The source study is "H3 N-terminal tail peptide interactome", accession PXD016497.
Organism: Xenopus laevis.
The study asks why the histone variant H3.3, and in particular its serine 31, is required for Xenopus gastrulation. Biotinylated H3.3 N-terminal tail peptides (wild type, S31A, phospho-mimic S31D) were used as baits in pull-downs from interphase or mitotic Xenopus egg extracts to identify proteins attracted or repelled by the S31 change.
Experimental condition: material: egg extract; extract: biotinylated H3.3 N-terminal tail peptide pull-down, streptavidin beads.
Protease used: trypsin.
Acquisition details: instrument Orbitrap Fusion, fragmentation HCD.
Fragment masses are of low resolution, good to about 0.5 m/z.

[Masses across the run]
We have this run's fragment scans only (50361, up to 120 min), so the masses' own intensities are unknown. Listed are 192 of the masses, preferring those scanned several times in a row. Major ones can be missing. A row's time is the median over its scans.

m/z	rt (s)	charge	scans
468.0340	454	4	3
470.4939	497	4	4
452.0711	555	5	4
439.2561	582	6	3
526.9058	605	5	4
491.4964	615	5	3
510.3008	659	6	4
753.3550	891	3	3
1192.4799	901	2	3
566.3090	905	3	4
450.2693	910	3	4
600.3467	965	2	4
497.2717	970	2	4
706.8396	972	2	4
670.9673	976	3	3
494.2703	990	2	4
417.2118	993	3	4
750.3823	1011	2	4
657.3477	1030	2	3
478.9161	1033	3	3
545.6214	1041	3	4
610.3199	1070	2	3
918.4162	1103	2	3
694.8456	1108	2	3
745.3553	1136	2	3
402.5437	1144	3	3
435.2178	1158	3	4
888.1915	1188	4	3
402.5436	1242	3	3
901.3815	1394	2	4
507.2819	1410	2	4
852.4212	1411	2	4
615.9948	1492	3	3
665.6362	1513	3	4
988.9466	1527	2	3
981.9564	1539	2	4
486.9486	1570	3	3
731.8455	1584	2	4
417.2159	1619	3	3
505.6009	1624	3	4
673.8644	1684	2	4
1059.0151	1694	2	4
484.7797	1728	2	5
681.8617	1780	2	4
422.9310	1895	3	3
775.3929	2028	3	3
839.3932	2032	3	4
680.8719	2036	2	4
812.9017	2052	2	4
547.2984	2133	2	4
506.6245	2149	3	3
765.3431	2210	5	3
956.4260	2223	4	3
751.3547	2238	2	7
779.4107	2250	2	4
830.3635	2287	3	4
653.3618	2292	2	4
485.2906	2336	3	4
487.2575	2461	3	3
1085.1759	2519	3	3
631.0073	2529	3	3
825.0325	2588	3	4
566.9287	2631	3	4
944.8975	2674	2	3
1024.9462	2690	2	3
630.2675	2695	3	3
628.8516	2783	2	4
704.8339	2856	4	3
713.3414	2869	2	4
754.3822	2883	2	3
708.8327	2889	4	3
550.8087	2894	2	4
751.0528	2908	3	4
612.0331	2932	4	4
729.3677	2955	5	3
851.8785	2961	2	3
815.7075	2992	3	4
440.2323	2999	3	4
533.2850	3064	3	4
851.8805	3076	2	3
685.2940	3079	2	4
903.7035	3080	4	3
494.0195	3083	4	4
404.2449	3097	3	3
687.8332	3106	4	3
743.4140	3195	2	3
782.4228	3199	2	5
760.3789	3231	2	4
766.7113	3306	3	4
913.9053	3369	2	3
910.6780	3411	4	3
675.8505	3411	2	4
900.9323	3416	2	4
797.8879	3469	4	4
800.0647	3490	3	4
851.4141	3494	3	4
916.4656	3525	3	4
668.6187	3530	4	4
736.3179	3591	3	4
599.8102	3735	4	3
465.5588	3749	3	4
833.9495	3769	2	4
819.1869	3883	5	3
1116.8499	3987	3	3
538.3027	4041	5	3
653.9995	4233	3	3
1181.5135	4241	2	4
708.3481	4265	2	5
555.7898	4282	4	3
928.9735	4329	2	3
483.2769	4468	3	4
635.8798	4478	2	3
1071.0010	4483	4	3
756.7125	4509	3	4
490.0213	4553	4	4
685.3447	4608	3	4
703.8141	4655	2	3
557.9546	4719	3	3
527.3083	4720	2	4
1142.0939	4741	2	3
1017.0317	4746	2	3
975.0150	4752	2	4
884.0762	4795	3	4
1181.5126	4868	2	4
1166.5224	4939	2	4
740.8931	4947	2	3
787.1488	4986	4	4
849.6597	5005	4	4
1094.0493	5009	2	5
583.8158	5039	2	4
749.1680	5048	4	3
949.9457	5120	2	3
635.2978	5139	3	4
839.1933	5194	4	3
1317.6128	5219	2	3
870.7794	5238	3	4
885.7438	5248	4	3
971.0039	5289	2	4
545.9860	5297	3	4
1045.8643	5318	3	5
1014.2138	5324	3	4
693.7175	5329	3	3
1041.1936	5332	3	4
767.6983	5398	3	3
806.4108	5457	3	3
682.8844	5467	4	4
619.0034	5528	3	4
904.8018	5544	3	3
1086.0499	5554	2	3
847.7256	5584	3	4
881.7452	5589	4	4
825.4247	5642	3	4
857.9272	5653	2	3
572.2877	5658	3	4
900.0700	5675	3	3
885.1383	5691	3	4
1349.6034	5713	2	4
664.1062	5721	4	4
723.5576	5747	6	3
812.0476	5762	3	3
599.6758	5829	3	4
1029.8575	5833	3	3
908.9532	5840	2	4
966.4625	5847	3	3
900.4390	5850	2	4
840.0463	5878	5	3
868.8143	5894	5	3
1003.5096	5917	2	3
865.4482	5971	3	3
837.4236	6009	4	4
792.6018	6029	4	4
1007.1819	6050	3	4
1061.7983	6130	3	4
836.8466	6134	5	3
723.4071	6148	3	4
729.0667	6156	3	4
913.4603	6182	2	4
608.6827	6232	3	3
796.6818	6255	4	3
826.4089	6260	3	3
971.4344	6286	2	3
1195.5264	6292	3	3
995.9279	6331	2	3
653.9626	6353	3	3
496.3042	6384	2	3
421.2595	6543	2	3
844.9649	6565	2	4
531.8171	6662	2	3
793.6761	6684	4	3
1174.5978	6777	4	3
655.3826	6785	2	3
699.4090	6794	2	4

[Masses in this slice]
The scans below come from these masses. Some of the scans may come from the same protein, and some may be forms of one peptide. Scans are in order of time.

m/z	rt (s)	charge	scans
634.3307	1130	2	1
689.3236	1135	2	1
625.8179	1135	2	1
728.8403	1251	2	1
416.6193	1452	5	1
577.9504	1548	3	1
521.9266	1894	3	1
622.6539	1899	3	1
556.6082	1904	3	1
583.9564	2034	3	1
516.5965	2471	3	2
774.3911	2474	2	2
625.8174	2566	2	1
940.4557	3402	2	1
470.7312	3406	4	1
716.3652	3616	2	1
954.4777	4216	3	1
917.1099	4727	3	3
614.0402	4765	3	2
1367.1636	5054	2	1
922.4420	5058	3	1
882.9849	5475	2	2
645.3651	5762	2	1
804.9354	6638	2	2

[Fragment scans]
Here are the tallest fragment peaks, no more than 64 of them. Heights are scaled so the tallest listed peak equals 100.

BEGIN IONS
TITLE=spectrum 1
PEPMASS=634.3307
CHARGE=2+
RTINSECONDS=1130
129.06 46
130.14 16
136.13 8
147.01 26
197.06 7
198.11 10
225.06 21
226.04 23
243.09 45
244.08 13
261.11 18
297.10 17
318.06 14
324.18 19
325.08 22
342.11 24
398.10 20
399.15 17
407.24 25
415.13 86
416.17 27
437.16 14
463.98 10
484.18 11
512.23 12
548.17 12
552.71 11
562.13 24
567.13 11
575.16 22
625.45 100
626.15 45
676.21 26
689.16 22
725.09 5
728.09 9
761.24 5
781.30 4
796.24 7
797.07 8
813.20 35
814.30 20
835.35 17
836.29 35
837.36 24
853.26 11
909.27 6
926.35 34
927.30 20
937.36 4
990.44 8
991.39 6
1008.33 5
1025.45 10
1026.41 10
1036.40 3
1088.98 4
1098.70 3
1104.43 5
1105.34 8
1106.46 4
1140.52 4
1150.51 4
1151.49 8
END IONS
Leading candidate: QNVLHNFPGNK
Probability correct: 99%
Protein: TRPM8 channel-associated factor homolog (LOC108711268, A0A1L8GZZ1)
Peak annotations:
* 129.06 = y_1-H2O
* 147.01 = y_1
* 225.06 = b_2-H2O
* 226.04 = b_2-NH3
* 243.09 = b_2 or y_2-H2O
* 261.11 = y_2
* 318.06 = y_3
* 324.18 = b_3-H2O
* 325.08 = b_3-NH3
* 342.11 = b_3
* 398.10 = y_4-NH3
* 407.24 = y_7 2+
* 415.13 = y_4
* 416.17 = y_4 isotope
* 437.16 = b_4-H2O
* 562.13 = y_5
* 575.16 = b_5-NH3
* 625.45 = precursor-H2O 2+
* 626.15 = precursor-NH3 2+
* 676.21 = y_6
* 689.16 = b_6-NH3
* 796.24 = y_7-NH3
* 813.20 = y_7
* 814.30 = y_7 isotope
* 835.35 = b_7-H2O
* 836.29 = b_7-NH3
* 837.36 = b_7-NH3 isotope
* 853.26 = b_7
* 909.27 = y_8-NH3
* 926.35 = y_8
* 927.30 = y_8 isotope
* 990.44 = b_9-NH3
* 991.39 = b_9-NH3 isotope
* 1025.45 = y_9
* 1104.43 = b_10-NH3

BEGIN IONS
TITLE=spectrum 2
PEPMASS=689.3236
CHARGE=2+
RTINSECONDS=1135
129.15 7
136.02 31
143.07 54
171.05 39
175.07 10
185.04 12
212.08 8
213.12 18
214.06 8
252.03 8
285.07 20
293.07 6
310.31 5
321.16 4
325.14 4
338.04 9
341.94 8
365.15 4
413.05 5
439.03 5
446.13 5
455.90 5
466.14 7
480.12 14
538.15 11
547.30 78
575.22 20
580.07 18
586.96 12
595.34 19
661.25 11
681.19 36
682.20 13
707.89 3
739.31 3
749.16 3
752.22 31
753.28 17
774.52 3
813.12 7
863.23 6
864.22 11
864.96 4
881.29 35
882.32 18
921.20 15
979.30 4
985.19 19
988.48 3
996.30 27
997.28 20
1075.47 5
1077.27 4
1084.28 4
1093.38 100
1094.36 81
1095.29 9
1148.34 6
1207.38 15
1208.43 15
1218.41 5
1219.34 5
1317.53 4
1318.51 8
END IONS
Leading candidate: AVNPDEATNQYR
Probability correct: 99%
Protein: TRPM8 channel-associated factor homolog (LOC108711268, A0A1L8GZZ1)
Peak annotations:
* 136.02 = Imm-Y
* 143.07 = a_2
* 171.05 = b_2
* 175.07 = y_1
* 285.07 = b_3
* 321.16 = y_2-NH3
* 338.04 = y_2
* 365.15 = b_4-NH3
* 466.14 = y_3
* 480.12 = b_5-NH3
* 538.15 = y_9-H2O 2+
* 547.30 = y_9 2+
* 580.07 = y_4
* 595.34 = y_10-H2O 2+
* 681.19 = y_5
* 682.20 = y_5 isotope
* 752.22 = y_6
* 753.28 = y_6 isotope
* 863.23 = y_7-H2O
* 864.22 = y_7-NH3
* 881.29 = y_7
* 882.32 = y_7 isotope
* 979.30 = y_8-NH3
* 996.30 = y_8
* 997.28 = y_8 isotope
* 1075.47 = y_9-H2O
* 1093.38 = y_9
* 1094.36 = y_9 isotope
* 1207.38 = y_10
* 1208.43 = y_10 isotope

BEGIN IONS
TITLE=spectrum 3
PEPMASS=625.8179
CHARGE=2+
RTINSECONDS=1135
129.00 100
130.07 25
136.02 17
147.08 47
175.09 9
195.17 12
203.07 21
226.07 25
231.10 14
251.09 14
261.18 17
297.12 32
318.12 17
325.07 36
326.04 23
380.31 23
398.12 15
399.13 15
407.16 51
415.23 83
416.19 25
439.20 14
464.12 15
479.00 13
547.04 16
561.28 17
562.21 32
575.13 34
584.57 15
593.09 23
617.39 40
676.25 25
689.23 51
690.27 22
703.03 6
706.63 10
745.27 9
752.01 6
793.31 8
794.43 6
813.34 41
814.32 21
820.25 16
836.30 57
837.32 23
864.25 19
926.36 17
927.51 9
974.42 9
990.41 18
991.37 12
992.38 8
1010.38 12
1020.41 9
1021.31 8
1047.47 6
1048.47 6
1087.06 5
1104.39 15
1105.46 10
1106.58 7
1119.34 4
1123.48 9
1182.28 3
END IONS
Compared with scan 1, the neutral mass is about 17.03 Da lighter. Recurring here: scan 1's y_2, y_3, y_4, y_5, y_6, y_7, y_7 2+ and y_8. Moved by the same mass: scan 1's b_3 to 325.07, b_7 to 836.30.
Leading candidate: (pyro)-QNVLHNFPGNK
Probability correct: 99%
Protein: TRPM8 channel-associated factor homolog (LOC108711268, A0A1L8GZZ1)
Peak annotations:
* 129.00 = y_1-H2O
* 147.08 = y_1
* 226.07 = b_2
* 261.18 = y_2
* 297.12 = a_3
* 318.12 = y_3
* 325.07 = b_3
* 398.12 = y_4-NH3
* 407.16 = y_7 2+
* 415.23 = y_4
* 416.19 = y_4 isotope
* 562.21 = y_5
* 575.13 = b_5
* 676.25 = y_6
* 689.23 = b_6
* 690.27 = b_6 isotope
* 813.34 = y_7
* 814.32 = y_7 isotope
* 836.30 = b_7
* 837.32 = b_7 isotope
* 926.36 = y_8
* 927.51 = y_8 isotope
* 990.41 = b_9
* 991.37 = b_9 isotope
* 1104.39 = b_10
* 1105.46 = b_10 isotope

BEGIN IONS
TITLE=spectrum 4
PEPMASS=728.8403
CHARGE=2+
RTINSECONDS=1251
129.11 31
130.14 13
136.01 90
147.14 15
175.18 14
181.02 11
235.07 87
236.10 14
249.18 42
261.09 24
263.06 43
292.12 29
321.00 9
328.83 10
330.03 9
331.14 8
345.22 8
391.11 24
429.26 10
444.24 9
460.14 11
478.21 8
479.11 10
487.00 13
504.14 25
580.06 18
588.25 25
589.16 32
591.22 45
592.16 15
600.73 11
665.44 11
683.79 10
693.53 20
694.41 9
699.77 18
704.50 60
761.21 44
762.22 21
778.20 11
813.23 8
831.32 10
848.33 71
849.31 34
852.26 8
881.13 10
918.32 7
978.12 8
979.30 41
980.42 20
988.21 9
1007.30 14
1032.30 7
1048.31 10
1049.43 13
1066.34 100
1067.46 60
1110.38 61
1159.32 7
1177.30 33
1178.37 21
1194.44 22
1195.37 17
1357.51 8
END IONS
Leading candidate: VYQSMSGISNENK
Probability correct: 99%
Protein: TRPM8 channel-associated factor homolog (LOC108711268, A0A1L8GZZ1)
Peak annotations:
* 129.11 = y_1-H2O
* 136.01 = Imm-Y
* 147.14 = y_1
* 235.07 = a_2
* 261.09 = y_2
* 263.06 = b_2
* 391.11 = b_3
* 460.14 = b_4-H2O
* 478.21 = b_4
* 504.14 = y_4
* 591.22 = y_5
* 761.21 = y_7
* 762.22 = y_7 isotope
* 831.32 = y_8-NH3
* 848.33 = y_8
* 849.31 = y_8 isotope
* 979.30 = y_9
* 980.42 = y_9 isotope
* 1049.43 = b_10-H2O
* 1066.34 = y_10
* 1194.44 = y_11
* 1195.37 = y_11 isotope
* 1357.51 = y_12

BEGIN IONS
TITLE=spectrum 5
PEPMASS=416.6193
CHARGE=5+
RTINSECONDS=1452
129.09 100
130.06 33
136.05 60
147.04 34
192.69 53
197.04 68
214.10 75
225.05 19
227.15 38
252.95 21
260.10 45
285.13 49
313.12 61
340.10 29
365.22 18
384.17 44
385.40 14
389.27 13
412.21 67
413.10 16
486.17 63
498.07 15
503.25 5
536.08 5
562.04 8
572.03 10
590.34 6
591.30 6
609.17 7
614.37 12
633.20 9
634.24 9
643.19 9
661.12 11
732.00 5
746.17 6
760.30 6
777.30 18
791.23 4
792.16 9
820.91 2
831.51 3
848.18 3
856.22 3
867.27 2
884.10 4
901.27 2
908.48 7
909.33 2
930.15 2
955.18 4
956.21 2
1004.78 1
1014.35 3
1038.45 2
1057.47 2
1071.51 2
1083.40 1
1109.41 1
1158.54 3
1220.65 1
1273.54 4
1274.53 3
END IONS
Leading candidate: GRVVVASHDSYMYKPELK
Probability correct: 99%
Protein: TRPM8 channel-associated factor homolog (LOC108711268, A0A1L8GZZ1)
Peak annotations:
* 129.09 = y_1-H2O
* 136.05 = Imm-Y
* 147.04 = y_1
* 197.04 = b_2-NH3
* 214.10 = b_2
* 260.10 = y_2
* 285.13 = a_3
* 313.12 = b_3
* 384.17 = a_4
* 389.27 = y_3 or y_6 2+
* 412.21 = b_4
* 413.10 = b_4 isotope
* 486.17 = y_4
* 614.37 = y_5
* 643.19 = b_12-H2O 2+ or b_12-NH3 2+
* 760.30 = y_6-NH3
* 777.30 = y_6
* 884.10 = y_15 2+
* 908.48 = y_7
* 909.33 = y_7 isotope
* 1071.51 = y_8
* 1158.54 = y_9
* 1273.54 = y_10
* 1274.53 = y_10 isotope

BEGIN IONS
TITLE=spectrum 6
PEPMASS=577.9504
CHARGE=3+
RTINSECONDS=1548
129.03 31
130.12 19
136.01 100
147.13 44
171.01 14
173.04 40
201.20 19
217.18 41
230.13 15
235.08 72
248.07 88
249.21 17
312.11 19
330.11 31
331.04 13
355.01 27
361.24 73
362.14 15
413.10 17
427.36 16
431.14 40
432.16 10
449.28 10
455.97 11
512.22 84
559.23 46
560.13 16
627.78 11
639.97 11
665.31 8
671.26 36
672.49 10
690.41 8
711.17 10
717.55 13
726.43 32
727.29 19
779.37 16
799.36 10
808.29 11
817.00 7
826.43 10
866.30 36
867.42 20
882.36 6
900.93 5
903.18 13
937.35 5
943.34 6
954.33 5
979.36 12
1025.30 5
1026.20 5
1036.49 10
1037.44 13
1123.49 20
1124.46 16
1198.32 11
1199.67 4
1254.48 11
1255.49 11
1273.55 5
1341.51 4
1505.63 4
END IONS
Against scan 4, the neutral mass is about 275.16 Da heavier. Recurring here: that scan's y_1. Moved by the same mass: that scan's y_4 to 779.37 (y_6 here), y_7 to 1036.49 (y_9 here), y_8 to 1123.49 (y_10 here), y_9 to 1254.48 (y_11 here), y_10 to 1341.51 (y_12 here).
Leading candidate: VYQSMSGISNENKFK
Probability correct: 99%
Protein: TRPM8 channel-associated factor homolog (LOC108711268, A0A1L8GZZ1)
Peak annotations:
* 129.03 = y_1-H2O
* 136.01 = Imm-Y
* 147.13 = y_1
* 235.08 = a_2
* 627.78 = y_11 2+
* 665.31 = y_5
* 671.26 = y_12 2+
* 726.43 = y_13-H2O 2+
* 779.37 = y_6
* 817.00 = y_14 2+
* 866.30 = y_7 or b_8
* 979.36 = y_8
* 1036.49 = y_9
* 1123.49 = y_10
* 1124.46 = y_10 isotope
* 1254.48 = y_11
* 1341.51 = y_12

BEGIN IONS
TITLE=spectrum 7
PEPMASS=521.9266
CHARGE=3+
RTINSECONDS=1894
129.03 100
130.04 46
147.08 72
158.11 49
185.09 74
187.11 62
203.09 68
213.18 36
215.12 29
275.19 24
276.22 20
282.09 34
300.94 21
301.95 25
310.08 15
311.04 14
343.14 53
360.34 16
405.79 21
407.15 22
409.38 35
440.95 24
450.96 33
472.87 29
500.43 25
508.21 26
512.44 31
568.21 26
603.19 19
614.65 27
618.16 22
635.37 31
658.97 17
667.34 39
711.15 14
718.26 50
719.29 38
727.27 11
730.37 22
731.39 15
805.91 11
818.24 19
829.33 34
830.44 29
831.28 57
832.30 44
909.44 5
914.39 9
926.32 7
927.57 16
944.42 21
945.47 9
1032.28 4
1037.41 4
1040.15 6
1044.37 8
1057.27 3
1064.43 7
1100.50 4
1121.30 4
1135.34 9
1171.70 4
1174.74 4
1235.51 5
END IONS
Leading candidate: MVVVAHENYLNM(ox)K
Probability correct: 99%
Protein: TRPM8 channel-associated factor homolog (LOC108711268, A0A1L8GZZ1)
Peak annotations:
* 129.03 = y_1-H2O
* 147.08 = y_1
* 203.09 = a_2
* 440.95 = b_8 2+
* 500.43 = b_5
* 568.21 = y_9 2+
* 618.16 = y_10 2+
* 667.34 = y_11 2+
* 909.44 = y_7-H2O
* 927.57 = y_7
* 1064.43 = y_8
* 1135.34 = y_9

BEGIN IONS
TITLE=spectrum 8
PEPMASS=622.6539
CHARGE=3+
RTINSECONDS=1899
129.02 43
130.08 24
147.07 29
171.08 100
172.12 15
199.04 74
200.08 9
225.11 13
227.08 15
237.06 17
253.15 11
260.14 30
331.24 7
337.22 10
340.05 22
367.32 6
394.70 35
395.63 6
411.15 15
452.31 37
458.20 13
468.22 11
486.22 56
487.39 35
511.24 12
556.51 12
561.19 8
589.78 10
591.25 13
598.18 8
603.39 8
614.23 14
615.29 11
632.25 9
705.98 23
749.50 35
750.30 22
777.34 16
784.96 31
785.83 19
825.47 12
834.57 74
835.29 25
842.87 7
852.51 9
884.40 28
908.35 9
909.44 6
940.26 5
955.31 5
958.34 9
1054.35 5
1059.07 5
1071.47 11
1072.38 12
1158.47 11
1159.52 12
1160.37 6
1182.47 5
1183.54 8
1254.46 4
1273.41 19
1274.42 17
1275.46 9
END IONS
Against scan 5, the neutral mass is about 213.12 Da lighter. Shared peaks include scan 5's y_4, y_5, y_6, y_7, y_8, y_9, y_10 and y_15 2+. Shifted by that mass: scan 5's b_4 to 199.04 (b_2 here).
Leading candidate: VVVASHDSYMYKPELK
Probability correct: 99%
Protein: TRPM8 channel-associated factor homolog (LOC108711268, A0A1L8GZZ1)
Peak annotations:
* 129.02 = y_1-H2O
* 147.07 = y_1
* 171.08 = a_2
* 199.04 = b_2
* 260.14 = y_2
* 468.22 = y_4-H2O
* 486.22 = y_4
* 589.78 = y_15 3+
* 614.23 = y_5
* 705.98 = y_11 2+
* 749.50 = y_12 2+
* 777.34 = y_6
* 784.96 = y_13 2+
* 825.47 = y_14-H2O 2+
* 834.57 = y_14 2+
* 884.40 = y_15 2+
* 908.35 = y_7
* 909.44 = y_7 isotope
* 958.34 = b_9
* 1071.47 = y_8
* 1158.47 = y_9
* 1273.41 = y_10
* 1274.42 = y_10 isotope

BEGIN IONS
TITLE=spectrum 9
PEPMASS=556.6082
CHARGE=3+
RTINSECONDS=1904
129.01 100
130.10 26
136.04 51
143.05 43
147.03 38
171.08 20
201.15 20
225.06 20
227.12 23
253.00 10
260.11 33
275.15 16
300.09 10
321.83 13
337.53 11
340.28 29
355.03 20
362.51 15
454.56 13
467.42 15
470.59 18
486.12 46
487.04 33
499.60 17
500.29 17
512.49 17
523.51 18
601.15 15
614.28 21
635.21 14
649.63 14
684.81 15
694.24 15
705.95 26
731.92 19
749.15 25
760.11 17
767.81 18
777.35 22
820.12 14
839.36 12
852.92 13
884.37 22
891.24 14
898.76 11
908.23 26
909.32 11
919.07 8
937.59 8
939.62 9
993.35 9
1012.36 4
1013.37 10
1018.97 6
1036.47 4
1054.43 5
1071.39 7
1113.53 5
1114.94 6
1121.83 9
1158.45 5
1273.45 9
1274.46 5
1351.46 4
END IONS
Against scan 8, the neutral mass is about 198.14 Da lighter. Recurring here: that scan's y_4, y_5, y_6, y_8, y_9, y_10, y_11 2+ and y_12 2+. Shifted by that mass, divided by the ion's charge: that scan's b_9 to 760.11 (b_7 here), y_15 3+ to 523.51 (y_13 3+ here).
Leading candidate: VASHDSYMYKPELK
Probability correct: 99%
Protein: TRPM8 channel-associated factor homolog (LOC108711268, A0A1L8GZZ1)
Peak annotations:
* 129.01 = y_1-H2O
* 136.04 = Imm-Y
* 143.05 = a_2
* 147.03 = y_1
* 171.08 = b_2
* 260.11 = y_2
* 454.56 = y_7 2+
* 486.12 = y_4
* 523.51 = y_13 3+
* 614.28 = y_5
* 705.95 = y_11 2+
* 749.15 = y_12 2+
* 760.11 = b_7
* 777.35 = y_6
* 891.24 = b_8
* 1036.47 = b_9-H2O
* 1071.39 = y_8
* 1158.45 = y_9
* 1273.45 = y_10
* 1274.46 = y_10 isotope

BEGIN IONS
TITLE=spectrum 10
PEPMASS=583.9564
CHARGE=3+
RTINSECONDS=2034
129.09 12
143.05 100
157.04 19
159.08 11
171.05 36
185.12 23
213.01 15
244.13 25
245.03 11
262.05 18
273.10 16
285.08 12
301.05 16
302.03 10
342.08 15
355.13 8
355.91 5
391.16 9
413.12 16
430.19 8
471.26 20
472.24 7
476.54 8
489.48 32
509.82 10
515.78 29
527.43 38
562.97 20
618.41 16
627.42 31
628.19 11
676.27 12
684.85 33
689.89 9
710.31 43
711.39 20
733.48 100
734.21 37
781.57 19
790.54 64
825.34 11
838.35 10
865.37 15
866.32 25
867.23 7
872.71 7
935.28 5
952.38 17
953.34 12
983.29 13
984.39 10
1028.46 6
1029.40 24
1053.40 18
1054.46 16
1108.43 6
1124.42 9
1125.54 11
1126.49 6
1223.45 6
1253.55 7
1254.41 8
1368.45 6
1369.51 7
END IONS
Relative to scan 2, this peptide measures about 372.21 Da heavier. Shared peaks include that scan's b_2 and b_3. Shifted by that mass: scan 2's y_2 to 710.31 (y_5 here), y_3 to 838.35 (y_6 here), y_4 to 952.38 (y_7 here), y_5 to 1053.40 (y_8 here), y_6 to 1124.42 (y_9 here).
Leading candidate: AVNPDEATNQYRFPK
Probability correct: 99%
Protein: TRPM8 channel-associated factor homolog (LOC108711268, A0A1L8GZZ1)
Peak annotations:
* 129.09 = y_1-H2O
* 143.05 = a_2
* 171.05 = b_2
* 244.13 = y_2
* 285.08 = b_3
* 391.16 = y_3
* 476.54 = y_7 2+
* 489.48 = y_12 3+
* 527.43 = y_8 2+
* 562.97 = y_9 2+
* 618.41 = y_10-H2O 2+
* 627.42 = y_10 2+
* 676.27 = y_11-NH3 2+ or y_11-H2O 2+
* 684.85 = y_11 2+
* 710.31 = y_5
* 711.39 = y_5 isotope
* 733.48 = y_12 2+
* 790.54 = y_13 2+
* 838.35 = y_6
* 952.38 = y_7
* 953.34 = y_7 isotope
* 1053.40 = y_8
* 1054.46 = y_8 isotope
* 1124.42 = y_9
* 1253.55 = y_10
* 1368.45 = y_11

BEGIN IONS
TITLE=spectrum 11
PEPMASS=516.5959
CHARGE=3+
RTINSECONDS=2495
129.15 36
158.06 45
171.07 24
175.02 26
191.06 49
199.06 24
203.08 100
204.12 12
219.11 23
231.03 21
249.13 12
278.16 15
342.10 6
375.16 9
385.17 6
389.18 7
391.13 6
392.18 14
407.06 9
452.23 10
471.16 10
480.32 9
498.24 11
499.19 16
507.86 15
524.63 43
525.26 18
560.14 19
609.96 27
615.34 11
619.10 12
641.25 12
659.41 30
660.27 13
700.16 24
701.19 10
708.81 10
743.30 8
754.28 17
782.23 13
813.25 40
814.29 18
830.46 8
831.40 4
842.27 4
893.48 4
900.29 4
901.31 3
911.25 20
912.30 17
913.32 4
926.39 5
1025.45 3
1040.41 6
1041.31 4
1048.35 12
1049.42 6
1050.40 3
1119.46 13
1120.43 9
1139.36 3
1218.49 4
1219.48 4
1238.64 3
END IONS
Relative to scan 7, the neutral mass is about 15.99 Da lighter. Moved by the same mass, divided by the ion's charge: scan 7's y_7 to 911.25, y_8 to 1048.35, y_9 to 1119.46, y_9 2+ to 560.14, y_10 2+ to 609.96.
Leading candidate: MVVVAHENYLNMK
Probability correct: 99%
Protein: TRPM8 channel-associated factor homolog (LOC108711268, A0A1L8GZZ1)
Peak annotations:
* 129.15 = y_1-H2O
* 203.08 = a_2
* 231.03 = b_2
* 278.16 = y_2
* 392.18 = y_3
* 407.06 = y_10 3+
* 524.63 = y_8 2+
* 560.14 = y_9 2+
* 609.96 = y_10 2+
* 659.41 = y_11 2+
* 708.81 = y_12 2+
* 782.23 = y_6
* 911.25 = y_7
* 1025.45 = b_9-H2O
* 1048.35 = y_8
* 1049.42 = y_8 isotope
* 1119.46 = y_9
* 1120.43 = y_9 isotope
* 1218.49 = y_10
* 1219.48 = y_10 isotope

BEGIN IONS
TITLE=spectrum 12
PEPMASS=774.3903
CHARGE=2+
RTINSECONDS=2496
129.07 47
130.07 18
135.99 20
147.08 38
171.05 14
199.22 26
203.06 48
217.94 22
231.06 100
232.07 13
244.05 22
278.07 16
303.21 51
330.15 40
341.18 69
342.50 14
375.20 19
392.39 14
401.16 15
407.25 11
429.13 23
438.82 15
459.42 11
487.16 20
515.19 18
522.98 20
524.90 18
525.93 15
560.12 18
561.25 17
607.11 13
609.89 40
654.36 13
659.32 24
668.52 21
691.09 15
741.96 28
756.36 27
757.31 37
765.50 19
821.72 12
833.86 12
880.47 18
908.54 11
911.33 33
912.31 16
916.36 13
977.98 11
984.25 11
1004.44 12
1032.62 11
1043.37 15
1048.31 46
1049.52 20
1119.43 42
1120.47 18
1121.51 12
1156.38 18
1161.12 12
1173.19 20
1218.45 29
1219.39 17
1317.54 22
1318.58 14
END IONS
The same neutral mass as scan 11, in a different charge state and at about the same time. Recurring here: that scan's y_7, y_8, y_8 2+, y_9, y_9 2+, y_10, y_10 2+ and y_11 2+.
Leading candidate: MVVVAHENYLNMK
Probability correct: 99%
Protein: TRPM8 channel-associated factor homolog (LOC108711268, A0A1L8GZZ1)
Peak annotations:
* 129.07 = y_1-H2O
* 135.99 = Imm-Y
* 147.08 = y_1
* 203.06 = a_2
* 231.06 = b_2
* 278.07 = y_2
* 330.15 = b_3
* 401.16 = a_4
* 429.13 = b_4
* 487.16 = y_4-H2O
* 524.90 = y_8 2+
* 560.12 = y_9 2+
* 609.89 = y_10 2+
* 659.32 = y_11 2+
* 765.50 = precursor-H2O 2+
* 880.47 = b_8
* 911.33 = y_7
* 912.31 = y_7 isotope
* 1043.37 = b_9
* 1048.31 = y_8
* 1119.43 = y_9
* 1120.47 = y_9 isotope
* 1156.38 = b_10
* 1218.45 = y_10
* 1219.39 = y_10 isotope
* 1317.54 = y_11
* 1318.58 = y_11 isotope

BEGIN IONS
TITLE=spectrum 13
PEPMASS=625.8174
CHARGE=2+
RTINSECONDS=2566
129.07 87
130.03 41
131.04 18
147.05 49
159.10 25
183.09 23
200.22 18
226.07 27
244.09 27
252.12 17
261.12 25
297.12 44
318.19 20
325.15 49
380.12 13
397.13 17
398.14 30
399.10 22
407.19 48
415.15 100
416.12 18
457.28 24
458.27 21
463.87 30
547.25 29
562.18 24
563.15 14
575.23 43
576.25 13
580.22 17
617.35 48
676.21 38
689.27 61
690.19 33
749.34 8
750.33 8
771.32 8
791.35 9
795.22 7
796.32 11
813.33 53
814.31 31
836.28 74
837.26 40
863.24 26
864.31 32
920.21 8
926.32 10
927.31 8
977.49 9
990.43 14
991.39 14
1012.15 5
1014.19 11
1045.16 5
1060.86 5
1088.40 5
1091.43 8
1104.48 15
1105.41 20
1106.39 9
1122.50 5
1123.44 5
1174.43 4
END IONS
The same precursor as scan 3, but 24 min later. The peaks in common include that scan's y_2, y_3, y_4, y_5, y_6, y_7, y_7 2+ and y_8.
Leading candidate: (pyro)-QNVLHNFPGNK
Probability correct: 99%
Protein: TRPM8 channel-associated factor homolog (LOC108711268, A0A1L8GZZ1)
Peak annotations:
* 129.07 = y_1-H2O
* 147.05 = y_1
* 226.07 = b_2
* 244.09 = y_2-NH3
* 261.12 = y_2
* 297.12 = a_3
* 318.19 = y_3
* 325.15 = b_3
* 397.13 = y_4-H2O
* 407.19 = y_7 2+
* 415.15 = y_4
* 416.12 = y_4 isotope
* 463.87 = y_8 2+
* 547.25 = a_5
* 562.18 = y_5
* 575.23 = b_5
* 576.25 = b_5 isotope
* 676.21 = y_6
* 689.27 = b_6
* 690.19 = b_6 isotope
* 796.32 = y_7-NH3
* 813.33 = y_7
* 814.31 = y_7 isotope
* 836.28 = b_7
* 837.26 = b_7 isotope
* 926.32 = y_8
* 927.31 = y_8 isotope
* 990.43 = b_9
* 1104.48 = b_10
* 1122.50 = y_10-NH3

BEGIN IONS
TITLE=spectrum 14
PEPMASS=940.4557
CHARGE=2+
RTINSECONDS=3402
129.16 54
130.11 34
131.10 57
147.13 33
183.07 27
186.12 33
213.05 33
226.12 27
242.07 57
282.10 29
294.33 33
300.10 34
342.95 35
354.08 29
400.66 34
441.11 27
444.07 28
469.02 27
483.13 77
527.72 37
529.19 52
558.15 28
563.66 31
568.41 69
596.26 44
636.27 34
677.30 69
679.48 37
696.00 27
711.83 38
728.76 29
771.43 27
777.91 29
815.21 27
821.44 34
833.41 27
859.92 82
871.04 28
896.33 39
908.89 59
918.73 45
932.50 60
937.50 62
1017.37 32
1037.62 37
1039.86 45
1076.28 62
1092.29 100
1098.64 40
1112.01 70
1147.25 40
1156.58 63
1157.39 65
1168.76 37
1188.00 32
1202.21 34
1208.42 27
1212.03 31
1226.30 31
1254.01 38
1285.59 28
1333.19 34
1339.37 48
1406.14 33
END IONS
Leading candidate: SEHELKPPFSTWM(ox)FK
Probability correct: 99%
Protein: TRPM8 channel-associated factor homolog (LOC108711268, A0A1L8GZZ1)
Peak annotations:
* 129.16 = y_1-H2O
* 147.13 = y_1
* 294.33 = y_2
* 354.08 = b_3
* 441.11 = y_3
* 483.13 = b_4
* 596.26 = b_5
* 815.21 = y_6
* 821.44 = b_7
* 1156.58 = y_9

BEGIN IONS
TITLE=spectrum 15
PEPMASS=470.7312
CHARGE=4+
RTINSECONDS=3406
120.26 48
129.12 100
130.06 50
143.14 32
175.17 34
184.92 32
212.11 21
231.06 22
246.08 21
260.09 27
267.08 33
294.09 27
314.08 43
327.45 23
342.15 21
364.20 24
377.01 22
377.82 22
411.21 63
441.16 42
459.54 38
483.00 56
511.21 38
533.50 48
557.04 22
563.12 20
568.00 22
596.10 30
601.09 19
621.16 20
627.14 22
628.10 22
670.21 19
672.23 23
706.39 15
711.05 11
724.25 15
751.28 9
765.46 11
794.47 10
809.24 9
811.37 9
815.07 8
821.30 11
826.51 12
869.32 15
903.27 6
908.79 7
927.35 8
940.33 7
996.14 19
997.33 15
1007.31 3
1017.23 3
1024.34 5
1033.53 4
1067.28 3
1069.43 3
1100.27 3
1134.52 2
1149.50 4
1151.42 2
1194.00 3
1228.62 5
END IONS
Same neutral mass as scan 14, at another charge and at about the same time. Shared peaks include that scan's b_4, b_5, b_7, y_2 and y_3.
Leading candidate: SEHELKPPFSTWM(ox)FK
Probability correct: 99%
Protein: TRPM8 channel-associated factor homolog (LOC108711268, A0A1L8GZZ1)
Peak annotations:
* 294.09 = y_2
* 314.08 = y_4 2+
* 411.21 = b_7 2+
* 441.16 = y_3
* 459.54 = b_8 2+
* 483.00 = b_4
* 533.50 = b_9 2+
* 596.10 = b_5
* 627.14 = y_4
* 724.25 = b_6
* 821.30 = b_7
* 1134.52 = b_10-H2O

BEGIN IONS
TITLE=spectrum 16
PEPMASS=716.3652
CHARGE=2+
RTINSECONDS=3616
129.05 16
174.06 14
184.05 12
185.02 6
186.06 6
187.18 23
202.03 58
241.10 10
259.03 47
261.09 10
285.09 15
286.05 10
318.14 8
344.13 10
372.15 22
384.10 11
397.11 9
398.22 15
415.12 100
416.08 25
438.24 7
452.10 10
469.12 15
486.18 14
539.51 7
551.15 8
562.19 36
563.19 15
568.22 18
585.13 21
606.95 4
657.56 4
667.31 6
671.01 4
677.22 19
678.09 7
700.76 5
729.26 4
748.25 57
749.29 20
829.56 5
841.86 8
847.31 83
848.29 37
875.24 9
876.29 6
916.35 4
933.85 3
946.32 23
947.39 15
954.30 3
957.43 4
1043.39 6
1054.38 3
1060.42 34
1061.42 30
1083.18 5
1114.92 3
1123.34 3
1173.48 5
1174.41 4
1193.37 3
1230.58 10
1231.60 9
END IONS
Leading candidate: NSGLNVVADFPGNK
Probability correct: 99%
Protein: TRPM8 channel-associated factor homolog (LOC108711268, A0A1L8GZZ1)
Peak annotations:
* 129.05 = y_1-H2O
* 174.06 = a_2
* 184.05 = b_2-H2O
* 202.03 = b_2
* 241.10 = b_3-H2O
* 259.03 = b_3
* 261.09 = y_2
* 318.14 = y_3
* 344.13 = a_4
* 372.15 = b_4
* 397.11 = y_4-H2O
* 415.12 = y_4
* 416.08 = y_4 isotope
* 469.12 = b_5-NH3
* 486.18 = b_5
* 562.19 = y_5
* 563.19 = y_5 isotope
* 568.22 = b_6-NH3
* 585.13 = b_6
* 667.31 = b_7-NH3
* 677.22 = y_6
* 678.09 = y_6 isotope
* 748.25 = y_7
* 749.29 = y_7 isotope
* 847.31 = y_8
* 848.29 = y_8 isotope
* 946.32 = y_9
* 947.39 = y_9 isotope
* 1043.39 = y_10-NH3
* 1060.42 = y_10
* 1173.48 = y_11
* 1174.41 = y_11 isotope
* 1230.58 = y_12
* 1231.60 = y_12 isotope

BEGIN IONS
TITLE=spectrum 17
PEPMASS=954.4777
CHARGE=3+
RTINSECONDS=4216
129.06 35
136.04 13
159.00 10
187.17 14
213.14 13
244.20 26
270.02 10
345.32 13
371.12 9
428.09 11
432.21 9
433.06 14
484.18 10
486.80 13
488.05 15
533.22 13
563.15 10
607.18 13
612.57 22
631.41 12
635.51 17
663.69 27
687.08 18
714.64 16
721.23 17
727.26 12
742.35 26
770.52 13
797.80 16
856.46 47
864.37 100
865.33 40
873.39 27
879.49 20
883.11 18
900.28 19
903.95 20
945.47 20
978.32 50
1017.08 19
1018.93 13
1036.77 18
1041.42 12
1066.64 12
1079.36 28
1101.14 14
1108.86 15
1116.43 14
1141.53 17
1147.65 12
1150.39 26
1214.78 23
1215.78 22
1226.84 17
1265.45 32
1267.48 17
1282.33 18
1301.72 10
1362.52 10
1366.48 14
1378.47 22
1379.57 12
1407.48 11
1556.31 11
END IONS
Leading candidate: KNIMEKEPAVTIEIDATNPGYDAWR
Probability correct: 90%
Protein: TRPM8 channel-associated factor homolog (LOC108711268, A0A1L8GZZ1)
Peak annotations:
* 136.04 = Imm-Y
* 159.00 = Imm-W
* 244.20 = b_4 2+
* 432.21 = y_3
* 727.26 = b_6-NH3
* 742.35 = b_13 2+
* 856.46 = b_15 2+
* 864.37 = y_7
* 865.33 = y_7 isotope
* 873.39 = b_7
* 978.32 = y_8
* 1041.42 = b_9
* 1079.36 = y_9
* 1150.39 = y_10
* 1265.45 = y_11
* 1378.47 = y_12
* 1379.57 = y_12 isotope

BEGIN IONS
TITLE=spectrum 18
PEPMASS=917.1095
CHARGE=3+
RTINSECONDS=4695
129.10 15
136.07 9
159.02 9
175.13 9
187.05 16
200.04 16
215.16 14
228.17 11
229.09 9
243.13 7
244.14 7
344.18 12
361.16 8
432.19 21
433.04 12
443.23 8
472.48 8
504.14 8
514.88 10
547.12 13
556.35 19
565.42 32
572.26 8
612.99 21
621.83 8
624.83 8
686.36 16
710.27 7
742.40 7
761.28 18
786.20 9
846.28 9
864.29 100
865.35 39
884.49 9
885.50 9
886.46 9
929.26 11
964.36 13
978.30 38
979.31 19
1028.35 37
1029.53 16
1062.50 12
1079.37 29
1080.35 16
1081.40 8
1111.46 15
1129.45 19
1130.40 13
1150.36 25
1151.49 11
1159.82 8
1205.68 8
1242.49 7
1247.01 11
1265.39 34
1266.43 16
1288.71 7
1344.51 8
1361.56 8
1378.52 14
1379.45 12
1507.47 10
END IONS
Relative to scan 17, this peptide measures about 112.10 Da lighter. The peaks in common include scan 17's y_3, y_7, y_8, y_9, y_10, y_11 and y_12. Shifted by that mass, divided by the ion's charge: that scan's b_7 to 761.28 (b_6 here), b_9 to 929.26 (b_8 here), b_13 2+ to 686.36 (b_12 2+ here).
Leading candidate: NIM(ox)EKEPAVTIEIDATNPGYDAWR
Probability correct: 99%
Protein: TRPM8 channel-associated factor homolog (LOC108711268, A0A1L8GZZ1)
Peak annotations:
* 136.07 = Imm-Y
* 159.02 = Imm-W
* 175.13 = y_1
* 200.04 = a_2
* 228.17 = b_2
* 361.16 = y_2
* 432.19 = y_3
* 504.14 = b_4
* 514.88 = b_9 2+
* 547.12 = y_4
* 565.42 = b_10 2+
* 621.83 = b_11 2+
* 686.36 = b_12 2+
* 710.27 = y_5
* 761.28 = b_6
* 846.28 = y_7-H2O
* 864.29 = y_7
* 865.35 = y_7 isotope
* 929.26 = b_8
* 978.30 = y_8
* 979.31 = y_8 isotope
* 1028.35 = b_9
* 1029.53 = b_9 isotope
* 1079.37 = y_9
* 1080.35 = y_9 isotope
* 1111.46 = b_10-H2O
* 1129.45 = b_10
* 1130.40 = b_10 isotope
* 1150.36 = y_10
* 1151.49 = y_10 isotope
* 1159.82 = b_21 2+
* 1242.49 = b_11
* 1265.39 = y_11
* 1266.43 = y_11 isotope
* 1361.56 = y_12-NH3
* 1378.52 = y_12
* 1379.45 = y_12 isotope
* 1507.47 = y_13

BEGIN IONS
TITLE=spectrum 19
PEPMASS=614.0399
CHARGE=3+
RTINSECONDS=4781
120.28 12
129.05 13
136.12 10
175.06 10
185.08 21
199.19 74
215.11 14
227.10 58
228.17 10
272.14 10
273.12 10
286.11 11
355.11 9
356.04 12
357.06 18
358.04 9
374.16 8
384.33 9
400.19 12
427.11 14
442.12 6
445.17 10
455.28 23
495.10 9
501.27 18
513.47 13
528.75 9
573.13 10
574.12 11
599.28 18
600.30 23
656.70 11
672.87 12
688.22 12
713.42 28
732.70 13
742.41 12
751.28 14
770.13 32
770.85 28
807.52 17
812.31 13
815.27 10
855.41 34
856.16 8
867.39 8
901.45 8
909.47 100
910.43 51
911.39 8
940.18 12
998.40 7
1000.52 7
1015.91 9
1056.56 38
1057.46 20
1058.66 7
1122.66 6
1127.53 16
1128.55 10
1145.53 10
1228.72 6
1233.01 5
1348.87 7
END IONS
Leading candidate: LLITGNTAFPVLVTPRK
Probability correct: 99%
Protein: TRPM8 channel-associated factor homolog (LOC108711268, A0A1L8GZZ1)
Peak annotations:
* 129.05 = y_1-H2O
* 199.19 = a_2
* 227.10 = b_2
* 286.11 = y_2-NH3
* 400.19 = y_3
* 455.28 = y_8 2+
* 501.27 = y_4
* 528.75 = y_9 2+
* 600.30 = y_5
* 713.42 = y_6
* 751.28 = y_14 2+
* 807.52 = y_15 2+
* 812.31 = y_7
* 855.41 = y_16-H2O 2+ or y_16-NH3 2+
* 909.47 = y_8
* 910.43 = y_8 isotope
* 1000.52 = a_10
* 1056.56 = y_9
* 1057.46 = y_9 isotope
* 1127.53 = b_11 or y_10
* 1228.72 = y_11

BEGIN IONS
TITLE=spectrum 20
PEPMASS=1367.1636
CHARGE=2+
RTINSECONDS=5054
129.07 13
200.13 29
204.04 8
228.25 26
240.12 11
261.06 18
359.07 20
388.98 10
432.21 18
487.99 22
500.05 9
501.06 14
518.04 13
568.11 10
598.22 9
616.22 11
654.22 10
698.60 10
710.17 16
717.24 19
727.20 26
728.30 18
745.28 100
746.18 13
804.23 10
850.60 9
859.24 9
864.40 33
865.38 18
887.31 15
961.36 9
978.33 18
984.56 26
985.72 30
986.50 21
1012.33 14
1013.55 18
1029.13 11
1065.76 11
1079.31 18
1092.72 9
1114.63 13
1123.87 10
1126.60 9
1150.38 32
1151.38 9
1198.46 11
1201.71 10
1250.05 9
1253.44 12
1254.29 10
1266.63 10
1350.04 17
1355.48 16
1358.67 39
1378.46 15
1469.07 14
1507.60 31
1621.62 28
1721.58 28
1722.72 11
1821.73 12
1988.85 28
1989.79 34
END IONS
Against scan 18, the neutral mass is about 15.99 Da lighter. The peaks in common include scan 18's y_3, y_5, y_7, y_8, y_9, y_10, y_12 and y_13. Moved by the same mass: scan 18's b_4 to 487.99, b_6 to 745.28, b_9 to 1012.33.
Leading candidate: NIMEKEPAVTIEIDATNPGYDAWR
Probability correct: 99%
Protein: TRPM8 channel-associated factor homolog (LOC108711268, A0A1L8GZZ1)
Peak annotations:
* 200.13 = a_2
* 228.25 = b_2
* 359.07 = b_3
* 432.21 = y_3
* 487.99 = b_4
* 598.22 = b_5-H2O
* 616.22 = b_5
* 710.17 = y_5
* 717.24 = a_6
* 727.20 = b_6-H2O
* 745.28 = b_6
* 746.18 = b_6 isotope
* 864.40 = y_7
* 865.38 = y_7 isotope
* 961.36 = y_8-NH3
* 978.33 = y_8
* 1012.33 = b_9
* 1079.31 = y_9
* 1114.63 = y_20-H2O 2+
* 1150.38 = y_10
* 1151.38 = y_10 isotope
* 1198.46 = a_11
* 1253.44 = y_22 2+
* 1355.48 = b_12
* 1378.46 = y_12
* 1507.60 = y_13
* 1721.58 = y_15
* 1722.72 = y_15 isotope
* 1988.85 = y_18
* 1989.79 = y_18 isotope

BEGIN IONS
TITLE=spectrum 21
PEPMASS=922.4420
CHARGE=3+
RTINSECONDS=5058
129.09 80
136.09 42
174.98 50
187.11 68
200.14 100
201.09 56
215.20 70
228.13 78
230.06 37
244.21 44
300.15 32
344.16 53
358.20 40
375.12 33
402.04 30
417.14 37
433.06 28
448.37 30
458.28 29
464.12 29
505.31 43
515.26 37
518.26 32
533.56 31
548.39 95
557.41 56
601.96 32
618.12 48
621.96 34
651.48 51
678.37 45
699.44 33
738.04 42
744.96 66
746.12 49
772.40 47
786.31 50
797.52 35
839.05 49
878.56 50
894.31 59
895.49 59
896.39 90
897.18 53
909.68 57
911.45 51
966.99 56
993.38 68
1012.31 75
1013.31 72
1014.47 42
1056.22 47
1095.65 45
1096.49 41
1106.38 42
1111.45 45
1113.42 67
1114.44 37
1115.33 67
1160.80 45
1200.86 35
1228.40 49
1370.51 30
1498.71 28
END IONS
Leading candidate: NIMEKEPAVTIEIDATNPGYDAW(diox)R
Probability correct: 40%
Protein: TRPM8 channel-associated factor homolog (LOC108711268, A0A1L8GZZ1), if the peptide is right
Peak annotations:
* 136.09 = Imm-Y
* 174.98 = y_1
* 200.14 = a_2
* 228.13 = b_2
* 375.12 = y_2-H2O
* 464.12 = y_3
* 557.41 = b_10 2+
* 678.37 = b_12 2+
* 878.56 = b_16 2+
* 896.39 = y_7
* 1012.31 = b_9 or b_19 2+
* 1111.45 = y_9
* 1113.42 = b_10
* 1114.44 = b_10 isotope

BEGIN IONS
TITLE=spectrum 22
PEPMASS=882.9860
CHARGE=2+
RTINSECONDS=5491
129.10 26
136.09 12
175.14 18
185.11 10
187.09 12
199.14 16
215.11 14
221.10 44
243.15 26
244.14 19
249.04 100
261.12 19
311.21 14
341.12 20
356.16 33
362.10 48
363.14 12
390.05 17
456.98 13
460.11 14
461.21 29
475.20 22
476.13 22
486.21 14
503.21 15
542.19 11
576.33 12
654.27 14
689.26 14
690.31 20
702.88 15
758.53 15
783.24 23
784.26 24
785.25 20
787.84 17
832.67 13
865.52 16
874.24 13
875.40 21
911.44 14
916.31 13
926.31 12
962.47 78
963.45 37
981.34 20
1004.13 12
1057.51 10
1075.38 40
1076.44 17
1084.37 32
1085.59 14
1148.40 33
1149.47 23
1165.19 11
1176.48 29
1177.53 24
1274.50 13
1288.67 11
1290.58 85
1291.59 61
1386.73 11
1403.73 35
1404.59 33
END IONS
Leading candidate: TFILNTISWLDTGKR
Probability correct: 99%
Protein: TRPM8 channel-associated factor homolog (LOC108711268, A0A1L8GZZ1)
Peak annotations:
* 175.14 = y_1
* 221.10 = a_2
* 249.04 = b_2
* 362.10 = b_3
* 363.14 = b_3 isotope
* 461.21 = y_4
* 475.20 = b_4
* 576.33 = y_5
* 689.26 = y_6
* 690.31 = b_6
* 832.67 = y_14 2+
* 875.40 = y_7
* 962.47 = y_8
* 963.45 = y_8 isotope
* 1057.51 = y_9-H2O
* 1075.38 = y_9
* 1176.48 = y_10
* 1177.53 = y_10 isotope
* 1290.58 = y_11
* 1291.59 = y_11 isotope
* 1403.73 = y_12
* 1404.59 = y_12 isotope

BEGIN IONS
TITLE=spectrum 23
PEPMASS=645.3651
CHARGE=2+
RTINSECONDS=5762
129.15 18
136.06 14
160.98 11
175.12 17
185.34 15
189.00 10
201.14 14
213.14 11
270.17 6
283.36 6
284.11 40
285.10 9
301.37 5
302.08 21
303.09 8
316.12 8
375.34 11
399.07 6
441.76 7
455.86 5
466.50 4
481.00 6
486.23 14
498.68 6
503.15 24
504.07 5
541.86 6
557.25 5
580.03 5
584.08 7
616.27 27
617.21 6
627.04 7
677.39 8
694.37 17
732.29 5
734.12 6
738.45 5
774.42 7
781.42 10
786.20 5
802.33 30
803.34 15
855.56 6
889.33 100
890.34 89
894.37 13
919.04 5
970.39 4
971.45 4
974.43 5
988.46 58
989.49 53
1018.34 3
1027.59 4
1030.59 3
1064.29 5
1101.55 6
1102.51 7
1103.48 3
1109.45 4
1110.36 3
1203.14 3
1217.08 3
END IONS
Leading candidate: TSIVSWLQSIR
Probability correct: 99%
Protein: TRPM8 channel-associated factor homolog (LOC108711268, A0A1L8GZZ1)
Peak annotations:
* 160.98 = a_2
* 175.12 = y_1
* 189.00 = b_2
* 270.17 = y_2-H2O
* 284.11 = b_3-H2O
* 302.08 = b_3
* 375.34 = y_3
* 486.23 = y_4-NH3
* 503.15 = y_4
* 504.07 = y_4 isotope
* 616.27 = y_5
* 617.21 = y_5 isotope
* 802.33 = y_6
* 803.34 = y_6 isotope
* 889.33 = y_7
* 970.39 = y_8-H2O
* 971.45 = y_8-NH3
* 974.43 = a_9
* 988.46 = y_8
* 1101.55 = y_9

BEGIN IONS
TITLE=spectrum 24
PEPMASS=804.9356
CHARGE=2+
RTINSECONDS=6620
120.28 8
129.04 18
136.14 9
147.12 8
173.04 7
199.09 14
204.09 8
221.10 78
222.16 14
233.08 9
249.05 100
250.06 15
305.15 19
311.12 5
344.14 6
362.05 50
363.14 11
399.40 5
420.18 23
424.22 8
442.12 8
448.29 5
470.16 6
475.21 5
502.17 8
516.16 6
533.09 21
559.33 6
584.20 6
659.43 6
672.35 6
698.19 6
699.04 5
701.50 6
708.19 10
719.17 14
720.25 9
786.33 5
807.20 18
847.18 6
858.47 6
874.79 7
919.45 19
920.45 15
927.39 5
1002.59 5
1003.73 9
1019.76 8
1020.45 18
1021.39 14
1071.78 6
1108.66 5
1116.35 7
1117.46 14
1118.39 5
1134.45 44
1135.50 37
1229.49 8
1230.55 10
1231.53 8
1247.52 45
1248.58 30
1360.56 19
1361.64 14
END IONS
Compared with scan 22, the neutral mass is about 156.10 Da lighter. Shared peaks include scan 22's b_2, b_3 and b_4. Moved by the same mass: that scan's y_4 to 305.15 (y_3 here), y_5 to 420.18 (y_4 here), y_6 to 533.09 (y_5 here), y_7 to 719.17 (y_6 here), y_9 to 919.45 (y_8 here).
Leading candidate: TFILNTISWLDTGK
Probability correct: 99%
Protein: TRPM8 channel-associated factor homolog (LOC108711268, A0A1L8GZZ1)
Peak annotations:
* 129.04 = y_1-H2O
* 147.12 = y_1
* 204.09 = y_2
* 221.10 = a_2
* 249.05 = b_2
* 305.15 = y_3
* 344.14 = b_3-H2O
* 362.05 = b_3
* 363.14 = b_3 isotope
* 420.18 = y_4
* 475.21 = b_4
* 516.16 = y_5-NH3
* 533.09 = y_5
* 672.35 = b_6-H2O
* 719.17 = y_6
* 786.33 = b_7-NH3
* 919.45 = y_8
* 1002.59 = y_9-H2O
* 1020.45 = y_9
* 1021.39 = y_9 isotope
* 1116.35 = y_10-H2O
* 1117.46 = y_10-NH3
* 1118.39 = y_10-NH3 isotope
* 1134.45 = y_10
* 1135.50 = y_10 isotope
* 1229.49 = y_11-H2O
* 1230.55 = y_11-NH3
* 1231.53 = y_11-NH3 isotope
* 1247.52 = y_11
* 1248.58 = y_11 isotope
* 1360.56 = y_12
* 1361.64 = y_12 isotope

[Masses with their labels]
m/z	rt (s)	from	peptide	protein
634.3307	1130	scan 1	QNVLHNFPGNK	TRPM8 channel-associated factor homolog (A0A1L8GZZ1)
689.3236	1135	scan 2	AVNPDEATNQYR	TRPM8 channel-associated factor homolog (A0A1L8GZZ1)
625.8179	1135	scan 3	(pyro)-QNVLHNFPGNK	TRPM8 channel-associated factor homolog (A0A1L8GZZ1)
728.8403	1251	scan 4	VYQSMSGISNENK	TRPM8 channel-associated factor homolog (A0A1L8GZZ1)
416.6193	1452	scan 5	GRVVVASHDSYMYKPELK	TRPM8 channel-associated factor homolog (A0A1L8GZZ1)
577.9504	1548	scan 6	VYQSMSGISNENKFK	TRPM8 channel-associated factor homolog (A0A1L8GZZ1)
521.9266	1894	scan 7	MVVVAHENYLNM(ox)K	TRPM8 channel-associated factor homolog (A0A1L8GZZ1)
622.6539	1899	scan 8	VVVASHDSYMYKPELK	TRPM8 channel-associated factor homolog (A0A1L8GZZ1)
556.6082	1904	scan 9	VASHDSYMYKPELK	TRPM8 channel-associated factor homolog (A0A1L8GZZ1)
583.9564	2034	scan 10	AVNPDEATNQYRFPK	TRPM8 channel-associated factor homolog (A0A1L8GZZ1)
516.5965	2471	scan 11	MVVVAHENYLNMK	TRPM8 channel-associated factor homolog (A0A1L8GZZ1)
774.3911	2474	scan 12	MVVVAHENYLNMK	TRPM8 channel-associated factor homolog (A0A1L8GZZ1)
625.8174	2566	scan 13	(pyro)-QNVLHNFPGNK	TRPM8 channel-associated factor homolog (A0A1L8GZZ1)
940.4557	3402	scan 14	SEHELKPPFSTWM(ox)FK	TRPM8 channel-associated factor homolog (A0A1L8GZZ1)
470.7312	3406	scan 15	SEHELKPPFSTWM(ox)FK	TRPM8 channel-associated factor homolog (A0A1L8GZZ1)
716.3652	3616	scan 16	NSGLNVVADFPGNK	TRPM8 channel-associated factor homolog (A0A1L8GZZ1)
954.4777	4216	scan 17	KNIMEKEPAVTIEIDATNPGYDAWR	TRPM8 channel-associated factor homolog (A0A1L8GZZ1)
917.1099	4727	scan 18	NIM(ox)EKEPAVTIEIDATNPGYDAWR	TRPM8 channel-associated factor homolog (A0A1L8GZZ1)
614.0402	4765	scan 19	LLITGNTAFPVLVTPRK	TRPM8 channel-associated factor homolog (A0A1L8GZZ1)
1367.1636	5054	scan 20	NIMEKEPAVTIEIDATNPGYDAWR	TRPM8 channel-associated factor homolog (A0A1L8GZZ1)
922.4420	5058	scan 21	NIMEKEPAVTIEIDATNPGYDAW(diox)R (only a guess)	TRPM8 channel-associated factor homolog (A0A1L8GZZ1), if the peptide is right
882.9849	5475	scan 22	TFILNTISWLDTGKR	TRPM8 channel-associated factor homolog (A0A1L8GZZ1)
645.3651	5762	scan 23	TSIVSWLQSIR	TRPM8 channel-associated factor homolog (A0A1L8GZZ1)
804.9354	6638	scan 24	TFILNTISWLDTGK	TRPM8 channel-associated factor homolog (A0A1L8GZZ1)

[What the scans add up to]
- Scans 1, 2, 3, 4, 5, 6, 7, 8, 9, 10, 11, 12, 13, 14, 15, 16, 17, 18, 19, 20, 22, 23 and 24: 17 peptides of TRPM8 channel-associated factor homolog (LOC108711268, A0A1L8GZZ1). These scans cover residues 28-44, 58-70, 162-172, 261-293, 364-377, 398-412, 423-437, 505-529, 629-639 and 835-849 of its 904 residues. Scan 21 may belong here too.